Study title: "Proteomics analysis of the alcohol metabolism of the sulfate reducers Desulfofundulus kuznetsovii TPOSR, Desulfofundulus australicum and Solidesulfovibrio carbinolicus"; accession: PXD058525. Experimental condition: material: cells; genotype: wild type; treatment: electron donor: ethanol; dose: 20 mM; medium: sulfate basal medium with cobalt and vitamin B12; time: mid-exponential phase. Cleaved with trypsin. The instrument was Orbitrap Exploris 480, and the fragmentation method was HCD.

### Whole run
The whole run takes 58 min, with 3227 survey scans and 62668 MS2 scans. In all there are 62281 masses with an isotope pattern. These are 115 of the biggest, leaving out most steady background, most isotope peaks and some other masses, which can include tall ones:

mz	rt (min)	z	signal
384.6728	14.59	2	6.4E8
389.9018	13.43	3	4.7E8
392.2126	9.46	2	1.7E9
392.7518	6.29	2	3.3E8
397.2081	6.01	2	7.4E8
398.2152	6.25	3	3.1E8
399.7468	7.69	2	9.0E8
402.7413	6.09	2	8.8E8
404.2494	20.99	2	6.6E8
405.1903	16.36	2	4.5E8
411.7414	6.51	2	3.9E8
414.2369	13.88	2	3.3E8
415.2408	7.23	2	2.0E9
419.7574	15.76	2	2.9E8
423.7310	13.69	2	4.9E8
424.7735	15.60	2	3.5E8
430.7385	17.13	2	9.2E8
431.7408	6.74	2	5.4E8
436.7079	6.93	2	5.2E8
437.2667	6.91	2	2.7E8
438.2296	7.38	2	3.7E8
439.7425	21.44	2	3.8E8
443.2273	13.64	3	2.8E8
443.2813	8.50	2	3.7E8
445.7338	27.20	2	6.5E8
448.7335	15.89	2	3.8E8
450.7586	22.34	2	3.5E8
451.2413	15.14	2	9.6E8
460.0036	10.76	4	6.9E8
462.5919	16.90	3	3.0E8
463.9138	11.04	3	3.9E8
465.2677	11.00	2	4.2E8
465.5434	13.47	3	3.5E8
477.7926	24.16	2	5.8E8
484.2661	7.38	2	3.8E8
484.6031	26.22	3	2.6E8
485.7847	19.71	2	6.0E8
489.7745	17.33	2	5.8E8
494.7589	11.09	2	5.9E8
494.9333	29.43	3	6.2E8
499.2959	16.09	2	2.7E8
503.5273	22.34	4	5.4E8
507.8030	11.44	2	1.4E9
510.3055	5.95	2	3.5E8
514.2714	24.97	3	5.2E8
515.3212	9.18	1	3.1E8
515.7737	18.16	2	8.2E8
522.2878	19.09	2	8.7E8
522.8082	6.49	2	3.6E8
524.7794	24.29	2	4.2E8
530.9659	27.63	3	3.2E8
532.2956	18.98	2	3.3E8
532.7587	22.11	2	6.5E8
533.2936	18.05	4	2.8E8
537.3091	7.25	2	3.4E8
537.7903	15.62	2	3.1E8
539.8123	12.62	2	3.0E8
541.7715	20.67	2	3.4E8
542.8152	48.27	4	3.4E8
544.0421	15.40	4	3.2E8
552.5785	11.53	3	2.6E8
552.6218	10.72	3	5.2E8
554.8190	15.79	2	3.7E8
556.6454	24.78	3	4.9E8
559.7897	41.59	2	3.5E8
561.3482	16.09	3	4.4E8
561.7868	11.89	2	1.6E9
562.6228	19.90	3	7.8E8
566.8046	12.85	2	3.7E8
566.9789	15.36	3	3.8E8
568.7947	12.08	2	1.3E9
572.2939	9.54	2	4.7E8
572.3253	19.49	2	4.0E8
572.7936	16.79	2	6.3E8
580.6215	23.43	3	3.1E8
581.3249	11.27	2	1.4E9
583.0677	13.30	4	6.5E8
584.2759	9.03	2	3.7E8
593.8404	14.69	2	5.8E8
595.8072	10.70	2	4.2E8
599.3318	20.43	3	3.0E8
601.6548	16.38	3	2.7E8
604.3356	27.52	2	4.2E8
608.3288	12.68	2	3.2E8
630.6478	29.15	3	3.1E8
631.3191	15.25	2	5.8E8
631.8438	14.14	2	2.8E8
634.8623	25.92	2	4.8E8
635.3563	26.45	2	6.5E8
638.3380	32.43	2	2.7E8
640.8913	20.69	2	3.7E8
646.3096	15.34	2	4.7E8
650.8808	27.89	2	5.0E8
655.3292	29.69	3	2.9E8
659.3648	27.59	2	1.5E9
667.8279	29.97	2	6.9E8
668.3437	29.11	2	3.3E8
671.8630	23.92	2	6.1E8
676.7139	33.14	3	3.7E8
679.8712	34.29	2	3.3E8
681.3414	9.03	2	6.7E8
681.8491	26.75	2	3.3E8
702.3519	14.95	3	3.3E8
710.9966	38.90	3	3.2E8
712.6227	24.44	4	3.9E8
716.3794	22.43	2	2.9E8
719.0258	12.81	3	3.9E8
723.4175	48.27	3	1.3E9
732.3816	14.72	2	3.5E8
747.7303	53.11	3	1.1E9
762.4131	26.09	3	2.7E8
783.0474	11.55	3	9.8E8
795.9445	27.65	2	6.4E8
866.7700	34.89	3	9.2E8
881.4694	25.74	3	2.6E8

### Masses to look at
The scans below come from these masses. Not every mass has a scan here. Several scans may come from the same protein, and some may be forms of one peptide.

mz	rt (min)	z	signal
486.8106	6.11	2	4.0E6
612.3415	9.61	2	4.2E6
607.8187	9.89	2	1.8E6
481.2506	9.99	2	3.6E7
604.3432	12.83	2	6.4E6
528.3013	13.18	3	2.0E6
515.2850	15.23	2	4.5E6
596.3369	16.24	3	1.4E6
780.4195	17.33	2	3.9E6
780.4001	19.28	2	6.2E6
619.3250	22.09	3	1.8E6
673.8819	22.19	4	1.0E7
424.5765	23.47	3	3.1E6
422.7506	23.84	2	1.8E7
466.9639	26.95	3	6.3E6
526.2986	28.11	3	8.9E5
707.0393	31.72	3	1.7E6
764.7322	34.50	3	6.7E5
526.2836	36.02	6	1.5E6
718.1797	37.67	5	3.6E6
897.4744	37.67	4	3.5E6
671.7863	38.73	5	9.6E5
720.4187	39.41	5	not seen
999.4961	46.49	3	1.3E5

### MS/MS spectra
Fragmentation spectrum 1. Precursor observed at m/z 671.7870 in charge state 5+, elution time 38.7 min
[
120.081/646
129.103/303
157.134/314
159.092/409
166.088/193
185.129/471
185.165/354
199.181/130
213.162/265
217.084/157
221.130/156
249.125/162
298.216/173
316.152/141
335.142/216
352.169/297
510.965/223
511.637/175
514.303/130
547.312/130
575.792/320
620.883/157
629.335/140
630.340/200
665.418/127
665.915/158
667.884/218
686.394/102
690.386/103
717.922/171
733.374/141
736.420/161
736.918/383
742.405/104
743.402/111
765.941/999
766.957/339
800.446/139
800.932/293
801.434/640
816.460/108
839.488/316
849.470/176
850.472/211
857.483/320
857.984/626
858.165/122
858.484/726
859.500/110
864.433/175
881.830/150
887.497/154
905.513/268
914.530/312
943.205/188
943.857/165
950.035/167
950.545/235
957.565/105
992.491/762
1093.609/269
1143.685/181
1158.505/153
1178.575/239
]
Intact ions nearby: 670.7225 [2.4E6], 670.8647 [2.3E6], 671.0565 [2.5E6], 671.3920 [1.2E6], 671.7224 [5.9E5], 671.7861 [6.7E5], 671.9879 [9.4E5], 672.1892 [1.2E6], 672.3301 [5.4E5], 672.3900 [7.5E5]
Top candidate: VLSEVLAAVRPVDQSLFPVAAVHLDNLTKPR
ID confidence: 90%
Annotated peaks: 1093.609 y9, 547.312 y9++, 667.884 y12++, 765.941 y14++, 510.965 y14+++, 858.165 y23+++, 881.830 y24+++, 905.513 y25+++, 943.205 y26+++, 213.162 b2, 839.488 b16++, 800.446 b23+++, 887.497 y16-NH3++, 185.165 a2, 316.152 internal-SEV, 120.081 immonium F

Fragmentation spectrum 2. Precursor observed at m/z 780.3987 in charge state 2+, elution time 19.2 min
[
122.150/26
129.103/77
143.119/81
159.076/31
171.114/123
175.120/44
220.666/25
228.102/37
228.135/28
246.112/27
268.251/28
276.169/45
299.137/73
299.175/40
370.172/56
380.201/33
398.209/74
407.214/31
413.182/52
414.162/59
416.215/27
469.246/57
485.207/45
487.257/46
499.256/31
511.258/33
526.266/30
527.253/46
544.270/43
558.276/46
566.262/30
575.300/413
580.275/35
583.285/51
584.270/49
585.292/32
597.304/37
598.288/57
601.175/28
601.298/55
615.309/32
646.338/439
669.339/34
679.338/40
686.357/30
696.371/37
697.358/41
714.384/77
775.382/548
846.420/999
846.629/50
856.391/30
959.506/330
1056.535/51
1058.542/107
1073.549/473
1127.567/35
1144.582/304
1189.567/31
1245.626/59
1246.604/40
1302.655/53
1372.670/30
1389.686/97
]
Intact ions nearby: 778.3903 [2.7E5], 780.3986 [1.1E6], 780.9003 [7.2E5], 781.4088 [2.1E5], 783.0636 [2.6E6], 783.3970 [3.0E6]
Top candidate: VASGTANLAEAPAMTR
ID confidence: 99%
Annotated peaks: 175.120 y1, 276.169 y2, 407.214 y3, 575.300 y5, 646.338 y6, 775.382 y7, 846.420 y8, 959.506 y9, 1073.549 y10, 1144.582 y11, 1245.626 y12, 1302.655 y13, 1389.686 y14, 171.114 b2, 416.215 b5, 487.257 b6, 601.298 b7, 714.384 b8, 558.276 y5-NH3, 1127.567 y11-NH3, 1372.670 y14-NH3, 398.209 b5-H2O, 469.246 b6-H2O, 583.285 b7-H2O, 584.270 b7-NH3, 696.371 b8-H2O, 697.358 b8-NH3, 143.119 a2, 159.076 internal-AS, 228.102 internal-SGT-H2O, 228.135 internal-NL, 246.112 internal-SGT, 299.175 internal-ANL

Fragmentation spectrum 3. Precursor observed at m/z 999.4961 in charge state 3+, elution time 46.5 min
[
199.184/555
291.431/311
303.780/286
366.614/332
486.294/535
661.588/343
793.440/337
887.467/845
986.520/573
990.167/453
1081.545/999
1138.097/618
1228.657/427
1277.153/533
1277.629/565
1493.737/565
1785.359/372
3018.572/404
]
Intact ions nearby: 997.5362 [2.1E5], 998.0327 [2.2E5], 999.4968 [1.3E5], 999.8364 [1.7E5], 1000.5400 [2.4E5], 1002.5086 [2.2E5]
Top candidate: no peptide assigned

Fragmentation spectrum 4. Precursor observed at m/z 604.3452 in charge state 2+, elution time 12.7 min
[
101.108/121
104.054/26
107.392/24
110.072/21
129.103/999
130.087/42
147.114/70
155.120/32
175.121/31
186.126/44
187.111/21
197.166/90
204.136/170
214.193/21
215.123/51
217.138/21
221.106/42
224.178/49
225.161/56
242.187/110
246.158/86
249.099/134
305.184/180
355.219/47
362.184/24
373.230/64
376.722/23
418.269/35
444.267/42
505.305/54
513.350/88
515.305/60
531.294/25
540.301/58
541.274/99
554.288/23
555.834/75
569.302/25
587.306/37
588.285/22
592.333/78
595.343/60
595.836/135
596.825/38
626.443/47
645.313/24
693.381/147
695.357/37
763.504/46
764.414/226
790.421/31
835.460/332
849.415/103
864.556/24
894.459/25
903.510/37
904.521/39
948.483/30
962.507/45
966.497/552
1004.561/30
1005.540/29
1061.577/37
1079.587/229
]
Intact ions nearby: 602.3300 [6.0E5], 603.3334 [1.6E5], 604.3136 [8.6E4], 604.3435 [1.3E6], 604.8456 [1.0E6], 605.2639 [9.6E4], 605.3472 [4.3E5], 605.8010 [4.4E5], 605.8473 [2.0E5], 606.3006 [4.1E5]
Top candidate: KLMAATSSLTGK
ID confidence: 99%
Annotated peaks: 147.114 y1, 204.136 y2, 305.184 y3, 418.269 y4, 505.305 y5, 592.333 y6, 693.381 y7, 764.414 y8, 835.460 y9, 966.497 y10, 1079.587 y11, 540.301 y11++, 242.187 b2, 373.230 b3, 444.267 b4, 515.305 b5, 790.421 b8, 903.510 b9, 1004.561 b10, 1061.577 b11, 531.294 b11++, 129.103 y1-H2O, 130.087 y1-NH3, 186.126 y2-H2O, 187.111 y2-NH3, 948.483 y10-H2O, 224.178 b2-H2O, 225.161 b2-NH3, 355.219 b3-H2O, 101.108 a1, 214.193 a2, 595.343 prec-H2O++, 595.836 prec-NH3++, 104.054 immonium M, 904.521 b9 13C

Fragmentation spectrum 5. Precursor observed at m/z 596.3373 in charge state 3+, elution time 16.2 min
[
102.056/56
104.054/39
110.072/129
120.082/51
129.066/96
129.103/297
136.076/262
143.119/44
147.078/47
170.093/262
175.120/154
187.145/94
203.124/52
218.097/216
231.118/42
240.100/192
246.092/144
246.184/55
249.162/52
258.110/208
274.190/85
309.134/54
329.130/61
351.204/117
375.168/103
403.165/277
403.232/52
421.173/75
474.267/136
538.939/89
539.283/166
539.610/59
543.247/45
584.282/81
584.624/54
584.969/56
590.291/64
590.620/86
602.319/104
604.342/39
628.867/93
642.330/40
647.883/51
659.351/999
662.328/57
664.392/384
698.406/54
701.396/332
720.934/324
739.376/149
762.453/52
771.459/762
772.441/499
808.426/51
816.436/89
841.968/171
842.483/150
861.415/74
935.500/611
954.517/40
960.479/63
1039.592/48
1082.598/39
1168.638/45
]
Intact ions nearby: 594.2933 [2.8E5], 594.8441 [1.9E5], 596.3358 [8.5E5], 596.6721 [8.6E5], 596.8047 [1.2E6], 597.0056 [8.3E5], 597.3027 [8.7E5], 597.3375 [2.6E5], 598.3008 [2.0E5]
Top candidate: NMTIAQQRLEVEKVK
ID confidence: 90%
Annotated peaks: 246.184 y2, 628.867 y10++, 664.392 y11++, 720.934 y12++, 771.459 y13++, 246.092 b2, 129.103 y1-H2O, 762.453 y13-H2O++, 329.130 b3-H2O, 218.097 a2, 102.056 immonium E, 104.054 immonium M
Apparently also in the isolation window: EQYLGQAEVR (2+), giving 175.120 y1, 258.110 b2, 274.190 y2, 403.232 y3, 421.173 b3, 474.267 y4, 659.351 y6, 772.441 y7, 935.500 y8

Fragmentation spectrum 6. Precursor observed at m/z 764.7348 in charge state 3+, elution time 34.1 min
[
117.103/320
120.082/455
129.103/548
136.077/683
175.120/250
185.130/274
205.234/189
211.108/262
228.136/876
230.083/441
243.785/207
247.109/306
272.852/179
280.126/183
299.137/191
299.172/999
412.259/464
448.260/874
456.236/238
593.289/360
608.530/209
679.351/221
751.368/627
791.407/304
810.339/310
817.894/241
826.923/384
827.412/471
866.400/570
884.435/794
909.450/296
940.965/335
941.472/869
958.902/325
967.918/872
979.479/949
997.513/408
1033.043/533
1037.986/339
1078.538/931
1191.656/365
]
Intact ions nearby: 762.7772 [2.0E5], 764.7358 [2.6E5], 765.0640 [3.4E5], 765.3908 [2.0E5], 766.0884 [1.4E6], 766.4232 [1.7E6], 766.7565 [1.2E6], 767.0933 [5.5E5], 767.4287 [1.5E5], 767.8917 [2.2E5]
Top candidate: VQALLDAGADFLVLDSAHGHSR
ID confidence: 99%
Annotated peaks: 175.120 y1, 456.236 y4, 593.289 y5, 751.368 y7, 866.400 y8, 979.479 y9, 1078.538 y10, 1191.656 y11, 791.407 y15++, 826.923 y16++, 884.435 y17++, 940.965 y18++, 997.513 y19++, 1033.043 y20++, 228.136 b2, 299.172 b3, 412.259 b4, 817.894 y16-H2O++, 211.108 b2-NH3, 185.130 internal-AL, 120.082 immonium F

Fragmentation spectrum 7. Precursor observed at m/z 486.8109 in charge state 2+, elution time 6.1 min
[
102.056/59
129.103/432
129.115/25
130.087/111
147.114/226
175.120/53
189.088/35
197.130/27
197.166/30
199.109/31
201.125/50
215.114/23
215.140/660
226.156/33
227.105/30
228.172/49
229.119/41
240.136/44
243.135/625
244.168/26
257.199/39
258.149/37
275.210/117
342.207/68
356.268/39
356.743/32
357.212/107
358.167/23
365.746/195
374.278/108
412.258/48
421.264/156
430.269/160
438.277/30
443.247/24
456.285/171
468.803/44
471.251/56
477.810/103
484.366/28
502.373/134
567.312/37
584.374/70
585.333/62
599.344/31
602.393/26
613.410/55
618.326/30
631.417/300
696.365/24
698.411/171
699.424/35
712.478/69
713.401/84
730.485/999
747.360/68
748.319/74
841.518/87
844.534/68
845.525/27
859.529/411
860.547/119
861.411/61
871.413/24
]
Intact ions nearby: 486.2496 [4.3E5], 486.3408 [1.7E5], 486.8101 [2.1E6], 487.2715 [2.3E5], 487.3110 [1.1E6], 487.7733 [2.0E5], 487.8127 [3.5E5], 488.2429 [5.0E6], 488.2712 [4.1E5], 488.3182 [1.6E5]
Top candidate: LEVEKVKK
ID confidence: 99%
Annotated peaks: 147.114 y1, 275.210 y2, 374.278 y3, 502.373 y4, 631.417 y5, 730.485 y6, 365.746 y6++, 859.529 y7, 430.269 y7++, 243.135 b2, 342.207 b3, 471.251 b4, 599.344 b5, 698.411 b6, 129.103 y1-H2O, 130.087 y1-NH3, 257.199 y2-H2O, 356.268 y3-H2O, 484.366 y4-H2O, 613.410 y5-H2O, 712.478 y6-H2O, 356.743 y6-H2O++, 841.518 y7-H2O, 421.264 y7-H2O++, 215.140 a2, 477.810 prec-H2O++, 201.125 internal-EV-CO, 228.172 internal-KV, 229.119 internal-EV, 357.212 internal-VEK, 456.285 internal-VEKV, 102.056 immonium E

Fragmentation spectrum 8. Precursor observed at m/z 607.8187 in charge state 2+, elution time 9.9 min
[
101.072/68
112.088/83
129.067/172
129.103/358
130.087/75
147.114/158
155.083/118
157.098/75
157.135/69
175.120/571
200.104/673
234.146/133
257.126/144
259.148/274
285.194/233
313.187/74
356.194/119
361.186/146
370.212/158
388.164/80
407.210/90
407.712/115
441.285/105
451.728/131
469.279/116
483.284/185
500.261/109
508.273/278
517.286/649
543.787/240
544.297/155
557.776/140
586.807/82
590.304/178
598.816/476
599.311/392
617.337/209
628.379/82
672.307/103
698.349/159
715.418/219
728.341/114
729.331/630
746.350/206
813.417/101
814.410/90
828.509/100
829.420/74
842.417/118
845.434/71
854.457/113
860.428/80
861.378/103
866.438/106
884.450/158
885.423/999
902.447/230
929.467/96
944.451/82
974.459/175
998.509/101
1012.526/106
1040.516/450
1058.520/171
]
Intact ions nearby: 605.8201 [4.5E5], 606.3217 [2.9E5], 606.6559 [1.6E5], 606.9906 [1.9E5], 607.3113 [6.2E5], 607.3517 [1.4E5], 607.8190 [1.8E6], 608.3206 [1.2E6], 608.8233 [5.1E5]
Top candidate: GAAIGVGGDRGER
ID confidence: 99%
Annotated peaks: 175.120 y1, 361.186 y3, 517.286 y4, 746.350 y7, 845.434 y8, 902.447 y9, 451.728 y9++, 508.273 y10++, 543.787 y11++, 129.067 b2, 200.104 b3, 313.187 b4, 370.212 b5, 469.279 b6, 698.349 b9, 854.457 b10, 1040.516 b12, 500.261 y4-NH3, 672.307 y6-NH3, 728.341 y7-H2O, 729.331 y7-NH3, 884.450 y9-H2O, 885.423 y9-NH3, 998.509 y10-NH3, 101.072 a2, 285.194 a4, 441.285 a6, 1012.526 a12, 598.816 prec-H2O++, 599.311 prec-NH3++, 129.103 internal-GV-CO, 157.098 internal-GV, 112.088 immonium R-NH3

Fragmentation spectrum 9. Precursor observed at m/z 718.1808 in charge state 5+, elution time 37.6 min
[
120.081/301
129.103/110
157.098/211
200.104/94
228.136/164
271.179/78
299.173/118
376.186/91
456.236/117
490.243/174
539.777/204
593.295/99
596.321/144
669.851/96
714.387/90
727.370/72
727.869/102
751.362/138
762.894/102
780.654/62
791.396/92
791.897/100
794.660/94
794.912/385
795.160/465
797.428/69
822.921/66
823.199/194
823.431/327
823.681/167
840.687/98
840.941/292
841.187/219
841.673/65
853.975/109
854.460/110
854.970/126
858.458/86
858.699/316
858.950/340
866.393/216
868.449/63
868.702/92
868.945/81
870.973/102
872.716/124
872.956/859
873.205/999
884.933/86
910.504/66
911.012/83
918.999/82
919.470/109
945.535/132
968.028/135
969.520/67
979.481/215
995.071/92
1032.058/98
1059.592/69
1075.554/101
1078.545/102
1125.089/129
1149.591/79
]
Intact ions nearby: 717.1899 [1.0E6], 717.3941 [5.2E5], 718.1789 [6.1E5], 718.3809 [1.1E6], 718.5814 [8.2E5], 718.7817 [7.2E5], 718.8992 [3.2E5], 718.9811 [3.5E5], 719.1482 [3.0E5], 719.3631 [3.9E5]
Relative to scan 6, the neutral mass is about 1294.69 Da heavier. The peaks in common include that scan's y4, y5, y7, y8, y9, y10 and y15++.
Top candidate: VGAAIGVGGDRGERVQALLDAGADFLVLDSAHGHSR
ID confidence: 99%
Annotated peaks: 456.236 y4, 593.295 y5, 751.362 y7, 376.186 y7++, 866.393 y8, 979.481 y9, 490.243 y9++, 1078.545 y10, 539.777 y10++, 596.321 y11++, 669.851 y12++, 727.370 y13++, 762.894 y14++, 791.396 y15++, 157.098 b2, 228.136 b3, 299.173 b4, 797.428 b10, 853.975 b18++, 910.504 b19++, 968.028 b20++, 1032.058 b22++, 1125.089 b24++, 129.103 a2, 271.179 a4, 200.104 internal-GAA, 120.081 immonium F, 727.869 y13++ 13C, 791.897 y15++ 13C, 911.012 b19++ 13C

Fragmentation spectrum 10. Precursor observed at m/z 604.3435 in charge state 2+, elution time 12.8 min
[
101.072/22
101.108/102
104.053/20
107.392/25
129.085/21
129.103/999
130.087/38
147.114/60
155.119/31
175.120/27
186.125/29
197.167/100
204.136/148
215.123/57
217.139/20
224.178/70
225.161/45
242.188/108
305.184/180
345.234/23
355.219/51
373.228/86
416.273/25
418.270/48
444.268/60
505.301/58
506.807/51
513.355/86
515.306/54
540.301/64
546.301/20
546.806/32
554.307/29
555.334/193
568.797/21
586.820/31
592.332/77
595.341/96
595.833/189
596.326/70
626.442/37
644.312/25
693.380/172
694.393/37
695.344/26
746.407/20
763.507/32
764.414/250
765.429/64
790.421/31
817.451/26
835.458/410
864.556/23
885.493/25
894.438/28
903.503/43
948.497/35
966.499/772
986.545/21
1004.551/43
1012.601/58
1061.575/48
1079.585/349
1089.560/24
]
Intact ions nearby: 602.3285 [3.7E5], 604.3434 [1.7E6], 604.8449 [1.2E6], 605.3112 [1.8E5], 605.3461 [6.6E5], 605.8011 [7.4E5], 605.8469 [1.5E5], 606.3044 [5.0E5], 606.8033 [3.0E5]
The same precursor as scan 4 and at about the same time. Recurring here: that scan's y5, y6, y7, y8, y9, y10, y11 and y11++.
Top candidate: KLMAATSSLTGK
ID confidence: 99%
Annotated peaks: 147.114 y1, 204.136 y2, 305.184 y3, 418.270 y4, 505.301 y5, 592.332 y6, 693.380 y7, 764.414 y8, 835.458 y9, 966.499 y10, 1079.585 y11, 540.301 y11++, 242.188 b2, 373.228 b3, 444.268 b4, 515.306 b5, 790.421 b8, 903.503 b9, 1004.551 b10, 1061.575 b11, 129.103 y1-H2O, 130.087 y1-NH3, 186.125 y2-H2O, 746.407 y8-H2O, 817.451 y9-H2O, 948.497 y10-H2O, 224.178 b2-H2O, 225.161 b2-NH3, 355.219 b3-H2O, 885.493 b9-H2O, 986.545 b10-H2O, 101.108 a1, 345.234 a3, 416.273 a4, 595.341 prec-H2O++, 595.833 prec-NH3++, 104.053 immonium M

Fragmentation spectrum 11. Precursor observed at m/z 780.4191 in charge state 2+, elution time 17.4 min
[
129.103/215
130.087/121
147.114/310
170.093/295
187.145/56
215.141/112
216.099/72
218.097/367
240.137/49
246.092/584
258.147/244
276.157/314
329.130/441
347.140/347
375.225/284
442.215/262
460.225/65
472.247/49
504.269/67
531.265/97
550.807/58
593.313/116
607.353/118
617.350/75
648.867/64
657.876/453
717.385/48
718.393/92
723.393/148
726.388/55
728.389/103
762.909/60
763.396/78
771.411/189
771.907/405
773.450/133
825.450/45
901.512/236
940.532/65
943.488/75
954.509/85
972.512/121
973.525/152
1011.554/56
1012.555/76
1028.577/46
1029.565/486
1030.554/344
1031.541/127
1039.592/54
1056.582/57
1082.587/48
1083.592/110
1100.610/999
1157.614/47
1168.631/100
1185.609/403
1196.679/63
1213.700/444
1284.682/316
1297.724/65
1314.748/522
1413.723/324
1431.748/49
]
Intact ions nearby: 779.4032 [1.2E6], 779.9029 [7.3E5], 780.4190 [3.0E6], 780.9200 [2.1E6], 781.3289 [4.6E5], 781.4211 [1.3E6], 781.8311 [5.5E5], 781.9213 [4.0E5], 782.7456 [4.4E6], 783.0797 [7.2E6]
Against scan 5, this peptide measures about 227.17 Da lighter. Shared peaks include scan 5's b2. Shifted by that mass, divided by the ion's charge: scan 5's y11++ to 550.807 (y9++ here), y12++ to 607.353 (y10++ here), y13++ to 657.876 (y11++ here).
Top candidate: NMTIAQQRLEVEK
ID confidence: 99%
Annotated peaks: 147.114 y1, 276.157 y2, 375.225 y3, 504.269 y4, 617.350 y5, 773.450 y6, 901.512 y7, 1029.565 y8, 1100.610 y9, 550.807 y9++, 1213.700 y10, 607.353 y10++, 1314.748 y11, 657.876 y11++, 723.393 y12++, 246.092 b2, 347.140 b3, 460.225 b4, 531.265 b5, 943.488 b8, 472.247 b8++, 1056.582 b9, 1185.609 b10, 593.313 b10++, 1284.682 b11, 1413.723 b12, 129.103 y1-H2O, 130.087 y1-NH3, 258.147 y2-H2O, 1011.554 y8-H2O, 1012.555 y8-NH3, 1082.587 y9-H2O, 1083.592 y9-NH3, 1196.679 y10-NH3, 1297.724 y11-NH3, 648.867 y11-H2O++, 329.130 b3-H2O, 442.215 b4-H2O, 218.097 a2, 1028.577 a9, 1157.614 a10, 771.411 prec-H2O++, 771.907 prec-NH3++, 187.145 internal-TI-CO, 215.141 internal-TI

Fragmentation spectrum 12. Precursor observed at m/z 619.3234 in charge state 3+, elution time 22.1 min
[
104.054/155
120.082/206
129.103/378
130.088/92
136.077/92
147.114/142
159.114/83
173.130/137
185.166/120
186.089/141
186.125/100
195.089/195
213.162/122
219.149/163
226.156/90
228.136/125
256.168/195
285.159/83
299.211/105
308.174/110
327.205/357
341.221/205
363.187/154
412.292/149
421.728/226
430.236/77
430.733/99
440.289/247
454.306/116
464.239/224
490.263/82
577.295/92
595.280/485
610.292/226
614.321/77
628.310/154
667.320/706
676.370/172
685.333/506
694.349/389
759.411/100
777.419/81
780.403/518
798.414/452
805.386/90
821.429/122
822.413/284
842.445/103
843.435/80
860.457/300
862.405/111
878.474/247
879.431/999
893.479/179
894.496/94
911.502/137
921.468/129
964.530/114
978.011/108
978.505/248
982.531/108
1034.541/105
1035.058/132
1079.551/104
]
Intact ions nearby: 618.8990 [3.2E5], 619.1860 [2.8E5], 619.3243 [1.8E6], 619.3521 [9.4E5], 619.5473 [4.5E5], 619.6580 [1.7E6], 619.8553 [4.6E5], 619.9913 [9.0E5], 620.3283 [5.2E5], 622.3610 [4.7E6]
Top candidate: FVKDSVTTVGQVMTSEK
ID confidence: 99%
Annotated peaks: 147.114 y1, 363.187 y3, 464.239 y4, 595.280 y5, 694.349 y6, 822.413 y7, 879.431 y8, 978.505 y9, 1079.551 y10, 490.263 b4, 577.295 b5, 676.370 b6, 777.419 b7, 878.474 b8, 1034.541 b10, 129.103 y1-H2O, 130.088 y1-NH3, 805.386 y7-NH3, 862.405 y8-NH3, 759.411 b7-H2O, 860.457 b8-H2O, 430.733 b8-H2O++, 219.149 a2, 186.089 internal-GQ, 228.136 internal-QV, 285.159 internal-VGQ, 104.054 immonium M, 120.082 immonium F

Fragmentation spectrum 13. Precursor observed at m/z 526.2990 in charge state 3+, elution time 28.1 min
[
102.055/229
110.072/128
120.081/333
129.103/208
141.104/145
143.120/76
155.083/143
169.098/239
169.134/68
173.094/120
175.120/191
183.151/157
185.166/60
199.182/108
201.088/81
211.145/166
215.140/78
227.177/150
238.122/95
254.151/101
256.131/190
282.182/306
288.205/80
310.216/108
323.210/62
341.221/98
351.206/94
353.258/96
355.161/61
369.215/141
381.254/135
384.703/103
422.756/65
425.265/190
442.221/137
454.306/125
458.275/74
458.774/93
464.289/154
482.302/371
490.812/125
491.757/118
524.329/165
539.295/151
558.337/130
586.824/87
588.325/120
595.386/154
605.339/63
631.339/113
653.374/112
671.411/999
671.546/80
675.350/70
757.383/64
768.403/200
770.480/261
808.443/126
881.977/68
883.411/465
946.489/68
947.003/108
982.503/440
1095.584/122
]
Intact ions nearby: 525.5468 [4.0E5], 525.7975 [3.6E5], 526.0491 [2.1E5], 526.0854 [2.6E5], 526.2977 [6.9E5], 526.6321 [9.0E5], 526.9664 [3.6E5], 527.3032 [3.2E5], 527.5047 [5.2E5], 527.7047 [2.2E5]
Top candidate: PGTILIVDDEVHIR
ID confidence: 99%
Annotated peaks: 175.120 y1, 288.205 y2, 425.265 y3, 524.329 y4, 653.374 y5, 768.403 y6, 384.703 y6++, 442.221 y7++, 982.503 y8, 491.757 y8++, 1095.584 y9, 155.083 b2, 256.131 b3, 369.215 b4, 482.302 b5, 595.386 b6, 539.295 y9-H2O++, 238.122 b3-H2O, 351.206 b4-H2O, 464.289 b5-H2O, 341.221 a4, 454.306 a5, 199.182 internal-IL-CO, 215.140 internal-TI, 227.177 internal-IL, 102.055 immonium E, 110.072 immonium H

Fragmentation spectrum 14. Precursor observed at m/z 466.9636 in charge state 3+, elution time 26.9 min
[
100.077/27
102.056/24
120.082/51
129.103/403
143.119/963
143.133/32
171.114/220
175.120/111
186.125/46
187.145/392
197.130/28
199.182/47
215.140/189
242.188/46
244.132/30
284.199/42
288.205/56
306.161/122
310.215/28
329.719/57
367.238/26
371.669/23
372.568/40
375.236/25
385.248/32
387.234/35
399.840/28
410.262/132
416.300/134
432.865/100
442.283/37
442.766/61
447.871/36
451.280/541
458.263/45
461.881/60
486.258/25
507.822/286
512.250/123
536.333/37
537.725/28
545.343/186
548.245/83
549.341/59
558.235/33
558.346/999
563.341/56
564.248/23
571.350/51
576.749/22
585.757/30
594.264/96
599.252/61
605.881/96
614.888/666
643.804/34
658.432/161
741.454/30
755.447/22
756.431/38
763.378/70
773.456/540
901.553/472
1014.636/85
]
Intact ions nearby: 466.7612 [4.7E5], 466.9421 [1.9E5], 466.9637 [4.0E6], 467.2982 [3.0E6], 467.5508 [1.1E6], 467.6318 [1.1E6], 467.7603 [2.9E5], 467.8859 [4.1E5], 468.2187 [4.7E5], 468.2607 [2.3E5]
Top candidate: GLITIKDIEKIR
ID confidence: 99%
Annotated peaks: 175.120 y1, 288.205 y2, 416.300 y3, 545.343 y4, 658.432 y5, 329.719 y5++, 773.456 y6, 387.234 y6++, 901.553 y7, 451.280 y7++, 1014.636 y8, 507.822 y8++, 558.346 y9++, 372.568 y9+++, 614.888 y10++, 410.262 y10+++, 171.114 b2, 284.199 b3, 385.248 b4, 741.454 b7, 755.447 y6-H2O, 756.431 y6-NH3, 442.766 y7-NH3++, 549.341 y9-H2O++, 605.881 y10-H2O++, 367.238 b4-H2O, 143.119 a2, 187.145 internal-IT-CO, 197.130 internal-IT-H2O, 215.140 internal-IT, 242.188 internal-IK, 244.132 internal-KD, 458.263 internal-TIKD, 486.258 internal-KDIE, 102.056 immonium E

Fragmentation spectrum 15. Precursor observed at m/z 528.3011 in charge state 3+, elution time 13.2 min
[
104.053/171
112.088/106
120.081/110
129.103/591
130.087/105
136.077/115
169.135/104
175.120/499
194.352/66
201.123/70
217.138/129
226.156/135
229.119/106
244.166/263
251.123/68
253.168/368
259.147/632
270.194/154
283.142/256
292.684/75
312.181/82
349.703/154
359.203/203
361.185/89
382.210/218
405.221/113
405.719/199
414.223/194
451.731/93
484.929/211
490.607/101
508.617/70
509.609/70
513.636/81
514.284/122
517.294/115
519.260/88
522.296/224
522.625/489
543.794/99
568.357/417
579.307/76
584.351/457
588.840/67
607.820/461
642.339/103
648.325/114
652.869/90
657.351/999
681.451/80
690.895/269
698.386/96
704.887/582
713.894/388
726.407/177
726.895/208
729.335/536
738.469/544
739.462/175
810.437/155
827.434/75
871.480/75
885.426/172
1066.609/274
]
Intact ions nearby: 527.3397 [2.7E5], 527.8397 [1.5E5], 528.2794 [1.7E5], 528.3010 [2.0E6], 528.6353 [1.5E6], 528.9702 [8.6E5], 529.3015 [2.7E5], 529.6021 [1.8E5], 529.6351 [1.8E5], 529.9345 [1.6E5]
Against scan 8, the neutral mass is about 368.26 Da heavier. The peaks in common include scan 8's y1, y3, y4, y9++ and y11++. Moved by the same mass: scan 8's b3 to 568.357 (b6 here), b4 to 681.451 (b7 here), b5 to 738.469 (b8 here), b9 to 1066.609 (b12 here).
Top candidate: LRVGAAIGVGGDRGER
ID confidence: 99%
Annotated peaks: 175.120 y1, 361.185 y3, 517.294 y4, 259.147 y4++, 451.731 y9++, 543.794 y11++, 579.307 y12++, 607.820 y13++, 657.351 y14++, 490.607 y15+++, 270.194 b2, 568.357 b6, 681.451 b7, 738.469 b8, 1066.609 b12, 704.887 b15++, 729.335 y7-NH3, 885.426 y9-NH3, 726.407 y15-H2O++, 726.895 y15-NH3++, 253.168 b2-NH3, 522.296 prec-H2O+++, 522.625 prec-NH3+++, 112.088 immonium R-NH3

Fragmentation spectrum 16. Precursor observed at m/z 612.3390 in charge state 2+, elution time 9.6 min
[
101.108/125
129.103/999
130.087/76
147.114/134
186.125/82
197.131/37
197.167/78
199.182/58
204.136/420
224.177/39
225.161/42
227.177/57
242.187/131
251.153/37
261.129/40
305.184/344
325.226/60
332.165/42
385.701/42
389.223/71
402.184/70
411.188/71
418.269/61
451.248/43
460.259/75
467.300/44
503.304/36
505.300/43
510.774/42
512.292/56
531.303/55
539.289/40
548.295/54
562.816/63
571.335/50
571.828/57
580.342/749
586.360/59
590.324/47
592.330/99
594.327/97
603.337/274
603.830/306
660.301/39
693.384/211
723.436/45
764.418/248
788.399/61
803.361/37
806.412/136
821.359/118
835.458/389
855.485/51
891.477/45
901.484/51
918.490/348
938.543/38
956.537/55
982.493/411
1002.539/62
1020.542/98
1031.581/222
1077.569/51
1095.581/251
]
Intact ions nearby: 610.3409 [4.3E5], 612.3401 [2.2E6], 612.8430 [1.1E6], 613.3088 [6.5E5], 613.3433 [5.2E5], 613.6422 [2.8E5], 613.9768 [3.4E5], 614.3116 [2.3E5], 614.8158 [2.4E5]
Compared with scan 4, this peptide measures about 15.99 Da heavier. Shared peaks include that scan's y2, y3, y4, y5, y6, y7, y8 and y9. Shifted by that mass: that scan's b3 to 389.223, b4 to 460.259, b5 to 531.303, b8 to 806.412, b10 to 1020.542.
Top candidate: KLM(+15.99)AATSSLTGK
ID confidence: 99%
Annotated peaks: 147.114 y1, 204.136 y2, 305.184 y3, 418.269 y4, 505.300 y5, 592.330 y6, 693.384 y7, 764.418 y8, 835.458 y9, 982.493 y10, 1095.581 y11, 548.295 y11++, 242.187 b2, 389.223 b3, 460.259 b4, 531.303 b5, 806.412 b8, 1020.542 b10, 510.774 b10++, 1077.569 b11, 539.289 b11++, 129.103 y1-H2O, 130.087 y1-NH3, 186.125 y2-H2O, 918.490 y10-CH4SO, 1031.581 y11-CH4SO, 224.177 b2-H2O, 225.161 b2-NH3, 325.226 b3-CH4SO, 467.300 b5-CH4SO, 788.399 b8-H2O, 901.484 b9-H2O, 451.248 b9-H2O++, 1002.539 b10-H2O, 101.108 a1, 503.304 a5, 580.342 prec-CH4SO++, 603.337 prec-H2O++, 603.830 prec-NH3++, 261.129 internal-LM(+15.99), 332.165 internal-LM(+15.99)A

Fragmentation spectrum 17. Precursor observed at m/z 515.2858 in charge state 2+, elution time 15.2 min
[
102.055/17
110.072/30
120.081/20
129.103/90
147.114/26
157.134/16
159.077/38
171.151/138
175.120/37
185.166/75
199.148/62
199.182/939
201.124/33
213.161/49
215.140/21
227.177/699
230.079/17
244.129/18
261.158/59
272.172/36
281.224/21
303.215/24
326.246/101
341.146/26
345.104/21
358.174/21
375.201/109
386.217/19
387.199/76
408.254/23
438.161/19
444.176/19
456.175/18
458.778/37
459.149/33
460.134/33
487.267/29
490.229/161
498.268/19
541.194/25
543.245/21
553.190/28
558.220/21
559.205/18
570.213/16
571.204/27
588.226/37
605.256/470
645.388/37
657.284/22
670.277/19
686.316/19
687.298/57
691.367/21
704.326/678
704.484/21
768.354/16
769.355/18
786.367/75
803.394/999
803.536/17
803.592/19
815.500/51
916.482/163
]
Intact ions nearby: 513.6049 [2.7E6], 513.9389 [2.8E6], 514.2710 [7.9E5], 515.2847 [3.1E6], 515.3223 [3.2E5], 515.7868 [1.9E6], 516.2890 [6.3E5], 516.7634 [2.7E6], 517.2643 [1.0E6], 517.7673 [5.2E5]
Top candidate: LLVVDDNNK
ID confidence: 99%
Annotated peaks: 147.114 y1, 261.158 y2, 375.201 y3, 490.229 y4, 605.256 y5, 704.326 y6, 803.394 y7, 916.482 y8, 227.177 b2, 326.246 b3, 129.103 y1-H2O, 244.129 y2-NH3, 358.174 y3-NH3, 588.226 y5-NH3, 686.316 y6-H2O, 687.298 y6-NH3, 786.367 y7-NH3, 199.182 a2, 185.166 internal-LV-CO, 213.161 internal-LV, 230.079 internal-DN, 345.104 internal-DDN, 444.176 internal-VDDN, 459.149 internal-DDNN

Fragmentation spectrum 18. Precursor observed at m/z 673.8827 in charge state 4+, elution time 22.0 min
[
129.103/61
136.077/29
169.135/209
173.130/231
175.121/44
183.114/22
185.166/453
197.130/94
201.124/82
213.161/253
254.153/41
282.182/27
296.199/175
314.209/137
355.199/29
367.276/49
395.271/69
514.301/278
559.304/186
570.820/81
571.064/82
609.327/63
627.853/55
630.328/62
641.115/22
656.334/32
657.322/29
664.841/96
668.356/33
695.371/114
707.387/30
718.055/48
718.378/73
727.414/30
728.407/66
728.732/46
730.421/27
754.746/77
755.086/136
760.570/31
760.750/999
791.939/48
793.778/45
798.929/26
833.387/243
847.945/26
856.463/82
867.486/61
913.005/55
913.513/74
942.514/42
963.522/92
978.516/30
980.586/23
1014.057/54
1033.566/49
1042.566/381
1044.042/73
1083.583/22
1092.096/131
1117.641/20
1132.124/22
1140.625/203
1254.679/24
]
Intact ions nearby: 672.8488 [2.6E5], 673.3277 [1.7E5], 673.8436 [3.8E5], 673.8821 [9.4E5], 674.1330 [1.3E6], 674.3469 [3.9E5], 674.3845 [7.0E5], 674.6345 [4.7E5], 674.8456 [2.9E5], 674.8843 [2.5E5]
Top candidate: LVTVPVGTTLEEAKHHLHANRIEK
ID confidence: 99%
Annotated peaks: 730.421 y6, 867.486 y7, 980.586 y8, 1117.641 y9, 1254.679 y10, 627.853 y10++, 727.414 y12++, 791.939 y13++, 856.463 y14++, 913.005 y15++, 963.522 y16++, 1014.057 y17++, 1042.566 y18++, 695.371 y18+++, 1092.096 y19++, 728.407 y19+++, 1140.625 y20++, 760.750 y20+++, 793.778 y21+++, 213.161 b2, 314.209 b3, 913.513 b17++, 129.103 y1-H2O, 847.945 y14-NH3++, 1033.566 y18-H2O++, 1083.583 y19-NH3++, 1132.124 y20-NH3++, 296.199 b3-H2O, 395.271 b4-H2O, 185.166 a2, 169.135 internal-VP-CO, 173.130 internal-VT-CO, 183.114 internal-VT-H2O, 197.130 internal-VP, 201.124 internal-VT, 254.153 internal-PVG, 355.199 internal-PVGT

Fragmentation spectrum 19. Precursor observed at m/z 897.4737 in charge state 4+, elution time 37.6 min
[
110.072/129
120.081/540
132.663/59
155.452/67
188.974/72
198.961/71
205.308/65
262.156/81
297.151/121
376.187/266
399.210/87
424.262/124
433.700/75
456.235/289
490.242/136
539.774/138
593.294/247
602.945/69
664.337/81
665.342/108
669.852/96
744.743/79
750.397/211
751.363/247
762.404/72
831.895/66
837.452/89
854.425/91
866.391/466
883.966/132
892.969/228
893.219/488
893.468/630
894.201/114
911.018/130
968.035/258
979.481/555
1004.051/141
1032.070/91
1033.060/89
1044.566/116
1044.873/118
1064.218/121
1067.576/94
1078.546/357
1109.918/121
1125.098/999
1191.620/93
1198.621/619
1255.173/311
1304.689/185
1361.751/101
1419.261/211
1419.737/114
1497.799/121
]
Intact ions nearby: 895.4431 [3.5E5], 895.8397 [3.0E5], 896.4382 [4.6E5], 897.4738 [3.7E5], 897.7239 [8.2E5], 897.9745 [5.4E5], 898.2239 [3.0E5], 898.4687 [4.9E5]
The same neutral mass as scan 9, in a different charge state and at about the same time. Shared peaks include that scan's y7, y7++, y8, y9, y9++, y10, y10++ and y12++.
Top candidate: VGAAIGVGGDRGERVQALLDAGADFLVLDSAHGHSR
ID confidence: 90%
Annotated peaks: 262.156 y2, 399.210 y3, 456.235 y4, 593.294 y5, 297.151 y5++, 664.337 y6, 751.363 y7, 376.187 y7++, 866.391 y8, 433.700 y8++, 979.481 y9, 490.242 y9++, 1078.546 y10, 539.774 y10++, 1191.620 y11, 669.852 y12++, 665.342 y19+++, 968.035 b20++, 1032.070 b22++, 1067.576 b23++, 1125.098 b24++, 750.397 b24+++, 1198.621 b25++, 1255.173 b26++, 1304.689 b27++, 1497.799 b31++, 1044.566 b32+++, 892.969 prec-H2O++++, 893.219 prec-NH3++++, 110.072 immonium H, 120.081 immonium F, 893.468 prec-NH3++++ 13C

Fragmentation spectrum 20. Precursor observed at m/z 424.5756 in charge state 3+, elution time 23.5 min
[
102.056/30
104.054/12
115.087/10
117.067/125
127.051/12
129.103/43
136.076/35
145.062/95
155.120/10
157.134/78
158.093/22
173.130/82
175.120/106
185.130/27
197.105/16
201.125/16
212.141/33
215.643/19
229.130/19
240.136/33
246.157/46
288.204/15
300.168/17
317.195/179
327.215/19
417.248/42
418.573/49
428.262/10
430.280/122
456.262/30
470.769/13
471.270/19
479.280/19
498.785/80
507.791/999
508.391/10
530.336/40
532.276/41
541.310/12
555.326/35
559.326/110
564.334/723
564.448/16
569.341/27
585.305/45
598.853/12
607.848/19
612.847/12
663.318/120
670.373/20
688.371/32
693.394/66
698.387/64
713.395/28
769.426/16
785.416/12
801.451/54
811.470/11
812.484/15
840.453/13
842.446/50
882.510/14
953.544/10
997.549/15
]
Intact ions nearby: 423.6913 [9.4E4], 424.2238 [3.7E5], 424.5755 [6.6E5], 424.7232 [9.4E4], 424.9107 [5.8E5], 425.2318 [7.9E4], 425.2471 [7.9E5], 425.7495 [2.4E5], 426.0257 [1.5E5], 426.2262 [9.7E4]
Top candidate: GSLGRLEELAAR
ID confidence: 99%
Annotated peaks: 175.120 y1, 246.157 y2, 317.195 y3, 430.280 y4, 215.643 y4++, 559.326 y5, 688.371 y6, 801.451 y7, 479.280 y8++, 507.791 y9++, 564.334 y10++, 607.848 y11++, 145.062 b2, 471.270 b5, 713.395 b7, 842.446 b8, 158.093 y1-NH3, 229.130 y2-NH3, 300.168 y3-NH3, 541.310 y5-H2O, 470.769 y8-NH3++, 997.549 y9-NH3, 498.785 y9-H2O++, 555.326 y10-H2O++, 127.051 b2-H2O, 240.136 b3-H2O, 117.067 a2, 418.573 prec-H2O+++, 157.134 internal-LA-CO, 173.130 internal-SL-CO, 185.130 internal-LA, 201.125 internal-SL, 327.215 internal-LGR, 456.262 internal-GRLE, 102.056 immonium E

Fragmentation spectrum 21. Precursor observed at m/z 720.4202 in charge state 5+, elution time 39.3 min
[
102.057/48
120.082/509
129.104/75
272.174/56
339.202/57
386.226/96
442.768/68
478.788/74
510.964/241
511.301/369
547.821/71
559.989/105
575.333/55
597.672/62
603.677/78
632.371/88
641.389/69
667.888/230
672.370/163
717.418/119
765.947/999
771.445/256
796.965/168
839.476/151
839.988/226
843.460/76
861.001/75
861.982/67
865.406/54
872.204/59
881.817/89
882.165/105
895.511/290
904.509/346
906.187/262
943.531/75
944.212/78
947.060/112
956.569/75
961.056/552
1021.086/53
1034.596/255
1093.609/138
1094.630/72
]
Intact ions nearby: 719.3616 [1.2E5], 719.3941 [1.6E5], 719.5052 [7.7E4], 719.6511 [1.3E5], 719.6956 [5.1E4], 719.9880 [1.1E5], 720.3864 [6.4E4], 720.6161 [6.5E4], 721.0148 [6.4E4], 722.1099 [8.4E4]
Relative to scan 1, the neutral mass is about 243.17 Da heavier. Shared peaks include that scan's y9, y12++, y14++, y14+++ and y24+++. Shifted by that mass, divided by the ion's charge: scan 1's b16++ to 961.056 (b18++ here).
Top candidate: SRVLSEVLAAVRPVDQSLFPVAAVHLDNLTKPR
ID confidence: 90%
Annotated peaks: 272.174 y2, 843.460 y7, 956.569 y8, 478.788 y8++, 1093.609 y9, 632.371 y11++, 667.888 y12++, 717.418 y13++, 765.947 y14++, 510.964 y14+++, 839.476 y15++, 559.989 y15+++, 597.672 y16+++, 881.817 y24+++, 672.370 b6, 771.445 b7, 386.226 b7++, 442.768 b8++, 641.389 b12++, 796.965 b15++, 861.001 b16++, 904.509 b17++, 961.056 b18++, 1034.596 b19++, 895.511 b17-H2O++, 339.202 internal-PVAA, 575.333 internal-PVAAVH, 102.057 immonium E, 120.082 immonium F, 511.301 y14+++ 13C

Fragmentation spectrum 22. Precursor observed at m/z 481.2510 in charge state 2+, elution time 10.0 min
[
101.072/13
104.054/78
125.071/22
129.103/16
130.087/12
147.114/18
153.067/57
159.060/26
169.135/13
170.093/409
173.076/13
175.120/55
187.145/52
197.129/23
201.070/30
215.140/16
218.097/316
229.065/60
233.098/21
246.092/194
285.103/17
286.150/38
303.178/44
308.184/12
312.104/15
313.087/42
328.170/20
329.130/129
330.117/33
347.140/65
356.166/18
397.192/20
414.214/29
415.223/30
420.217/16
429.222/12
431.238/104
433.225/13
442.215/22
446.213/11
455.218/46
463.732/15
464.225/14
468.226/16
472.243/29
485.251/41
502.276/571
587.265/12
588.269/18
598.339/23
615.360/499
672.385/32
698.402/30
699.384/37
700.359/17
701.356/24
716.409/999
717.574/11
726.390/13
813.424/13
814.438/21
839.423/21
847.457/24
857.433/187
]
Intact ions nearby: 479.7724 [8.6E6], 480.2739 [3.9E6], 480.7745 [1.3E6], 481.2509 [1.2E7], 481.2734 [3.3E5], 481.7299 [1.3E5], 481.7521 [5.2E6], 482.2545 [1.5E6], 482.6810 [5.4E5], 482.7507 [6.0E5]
Relative to scan 11, the neutral mass is about 598.34 Da lighter. The peaks in common include that scan's b2 and b3. Moved by the same mass: that scan's y6 to 175.120 (y1 here), y7 to 303.178 (y2 here), y8 to 431.238 (y3 here), y9 to 502.276 (y4 here), y10 to 615.360 (y5 here).
Top candidate: NMTIAQQR
ID confidence: 99%
Annotated peaks: 175.120 y1, 303.178 y2, 431.238 y3, 502.276 y4, 615.360 y5, 308.184 y5++, 716.409 y6, 847.457 y7, 246.092 b2, 347.140 b3, 286.150 y2-NH3, 414.214 y3-NH3, 485.251 y4-NH3, 598.339 y5-NH3, 698.402 y6-H2O, 699.384 y6-NH3, 415.223 y7-H2O++, 229.065 b2-NH3, 329.130 b3-H2O, 330.117 b3-NH3, 442.215 b4-H2O, 218.097 a2, 472.243 prec-H2O++, 187.145 internal-TI-CO, 197.129 internal-TI-H2O, 215.140 internal-TI, 233.098 internal-MT, 101.072 immonium Q, 104.054 immonium M

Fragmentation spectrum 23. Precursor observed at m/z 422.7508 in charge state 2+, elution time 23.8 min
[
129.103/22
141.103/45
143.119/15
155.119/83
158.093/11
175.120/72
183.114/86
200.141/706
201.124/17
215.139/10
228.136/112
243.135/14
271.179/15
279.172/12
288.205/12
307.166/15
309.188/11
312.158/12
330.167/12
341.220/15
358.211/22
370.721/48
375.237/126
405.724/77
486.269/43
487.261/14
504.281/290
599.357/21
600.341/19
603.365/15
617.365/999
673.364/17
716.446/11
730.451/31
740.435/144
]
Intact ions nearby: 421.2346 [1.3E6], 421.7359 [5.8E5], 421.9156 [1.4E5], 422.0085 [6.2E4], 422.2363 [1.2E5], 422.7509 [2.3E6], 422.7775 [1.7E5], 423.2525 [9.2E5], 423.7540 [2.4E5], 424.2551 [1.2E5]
Top candidate: NILESIR
ID confidence: 95%
Annotated peaks: 175.120 y1, 288.205 y2, 375.237 y3, 504.281 y4, 617.365 y5, 309.188 y5++, 730.451 y6, 228.136 b2, 341.220 b3, 158.093 y1-NH3, 271.179 y2-NH3, 358.211 y3-NH3, 486.269 y4-H2O, 599.357 y5-H2O, 600.341 y5-NH3, 200.141 a2, 183.114 internal-SI-H2O, 201.124 internal-SI, 215.139 internal-LE-CO, 243.135 internal-LE, 312.158 internal-LES-H2O, 330.167 internal-LES

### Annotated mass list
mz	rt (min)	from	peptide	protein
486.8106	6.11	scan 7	LEVEKVKK	guaB
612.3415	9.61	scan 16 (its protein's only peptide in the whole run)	KLM(+15.99)AATSSLTGK	FmdB family transcriptional regulator (A0A4P6HQ48) (rests on one peptide)
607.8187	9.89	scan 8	GAAIGVGGDRGER	guaB
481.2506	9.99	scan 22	NMTIAQQR	guaB
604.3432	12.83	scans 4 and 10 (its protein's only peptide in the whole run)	KLMAATSSLTGK	FmdB family transcriptional regulator (A0A4P6HQ48) (rests on one peptide)
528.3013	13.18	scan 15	LRVGAAIGVGGDRGER	guaB
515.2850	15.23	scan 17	LLVVDDNNK	guaB
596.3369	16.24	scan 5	NMTIAQQRLEVEKVK	guaB
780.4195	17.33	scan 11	NMTIAQQRLEVEK	guaB
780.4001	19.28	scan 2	VASGTANLAEAPAMTR	cobT
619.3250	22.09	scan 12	FVKDSVTTVGQVMTSEK	guaB
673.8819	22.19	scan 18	LVTVPVGTTLEEAKHHLHANRIEK	guaB
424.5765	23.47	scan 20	GSLGRLEELAAR	cobT
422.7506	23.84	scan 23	NILESIR	guaB
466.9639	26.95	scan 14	GLITIKDIEKIR	guaB
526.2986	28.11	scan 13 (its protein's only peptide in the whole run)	PGTILIVDDEVHIR	Response regulator (A0A4P6HHT8) (rests on one peptide)
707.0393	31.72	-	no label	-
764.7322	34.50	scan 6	VQALLDAGADFLVLDSAHGHSR	guaB
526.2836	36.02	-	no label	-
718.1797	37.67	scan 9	VGAAIGVGGDRGERVQALLDAGADFLVLDSAHGHSR	guaB
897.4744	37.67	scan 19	VGAAIGVGGDRGERVQALLDAGADFLVLDSAHGHSR	guaB
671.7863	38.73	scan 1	VLSEVLAAVRPVDQSLFPVAAVHLDNLTKPR	cobT
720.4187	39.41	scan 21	SRVLSEVLAAVRPVDQSLFPVAAVHLDNLTKPR	cobT
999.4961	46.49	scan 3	no label	-

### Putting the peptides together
- Scans 1, 2, 20 and 21: 4 peptides of Nicotinate-nucleotide--dimethylbenzimidazole phosphoribosyltransferase (cobT, A0A4V0YQI1, Solidesulfovibrio carbinolicus). These scans cover residues 2-46 and 133-148 of its 354 residues.
- Scans 5, 6, 7, 8, 9, 11, 12, 14, 15, 17, 18, 19, 22 and 23: 13 peptides of Inosine-5'-monophosphate dehydrogenase (guaB, A0A4P6HQZ5, Solidesulfovibrio carbinolicus). These scans cover residues 73-88, 140-189, 192-203 and 216-260 of its 485 residues.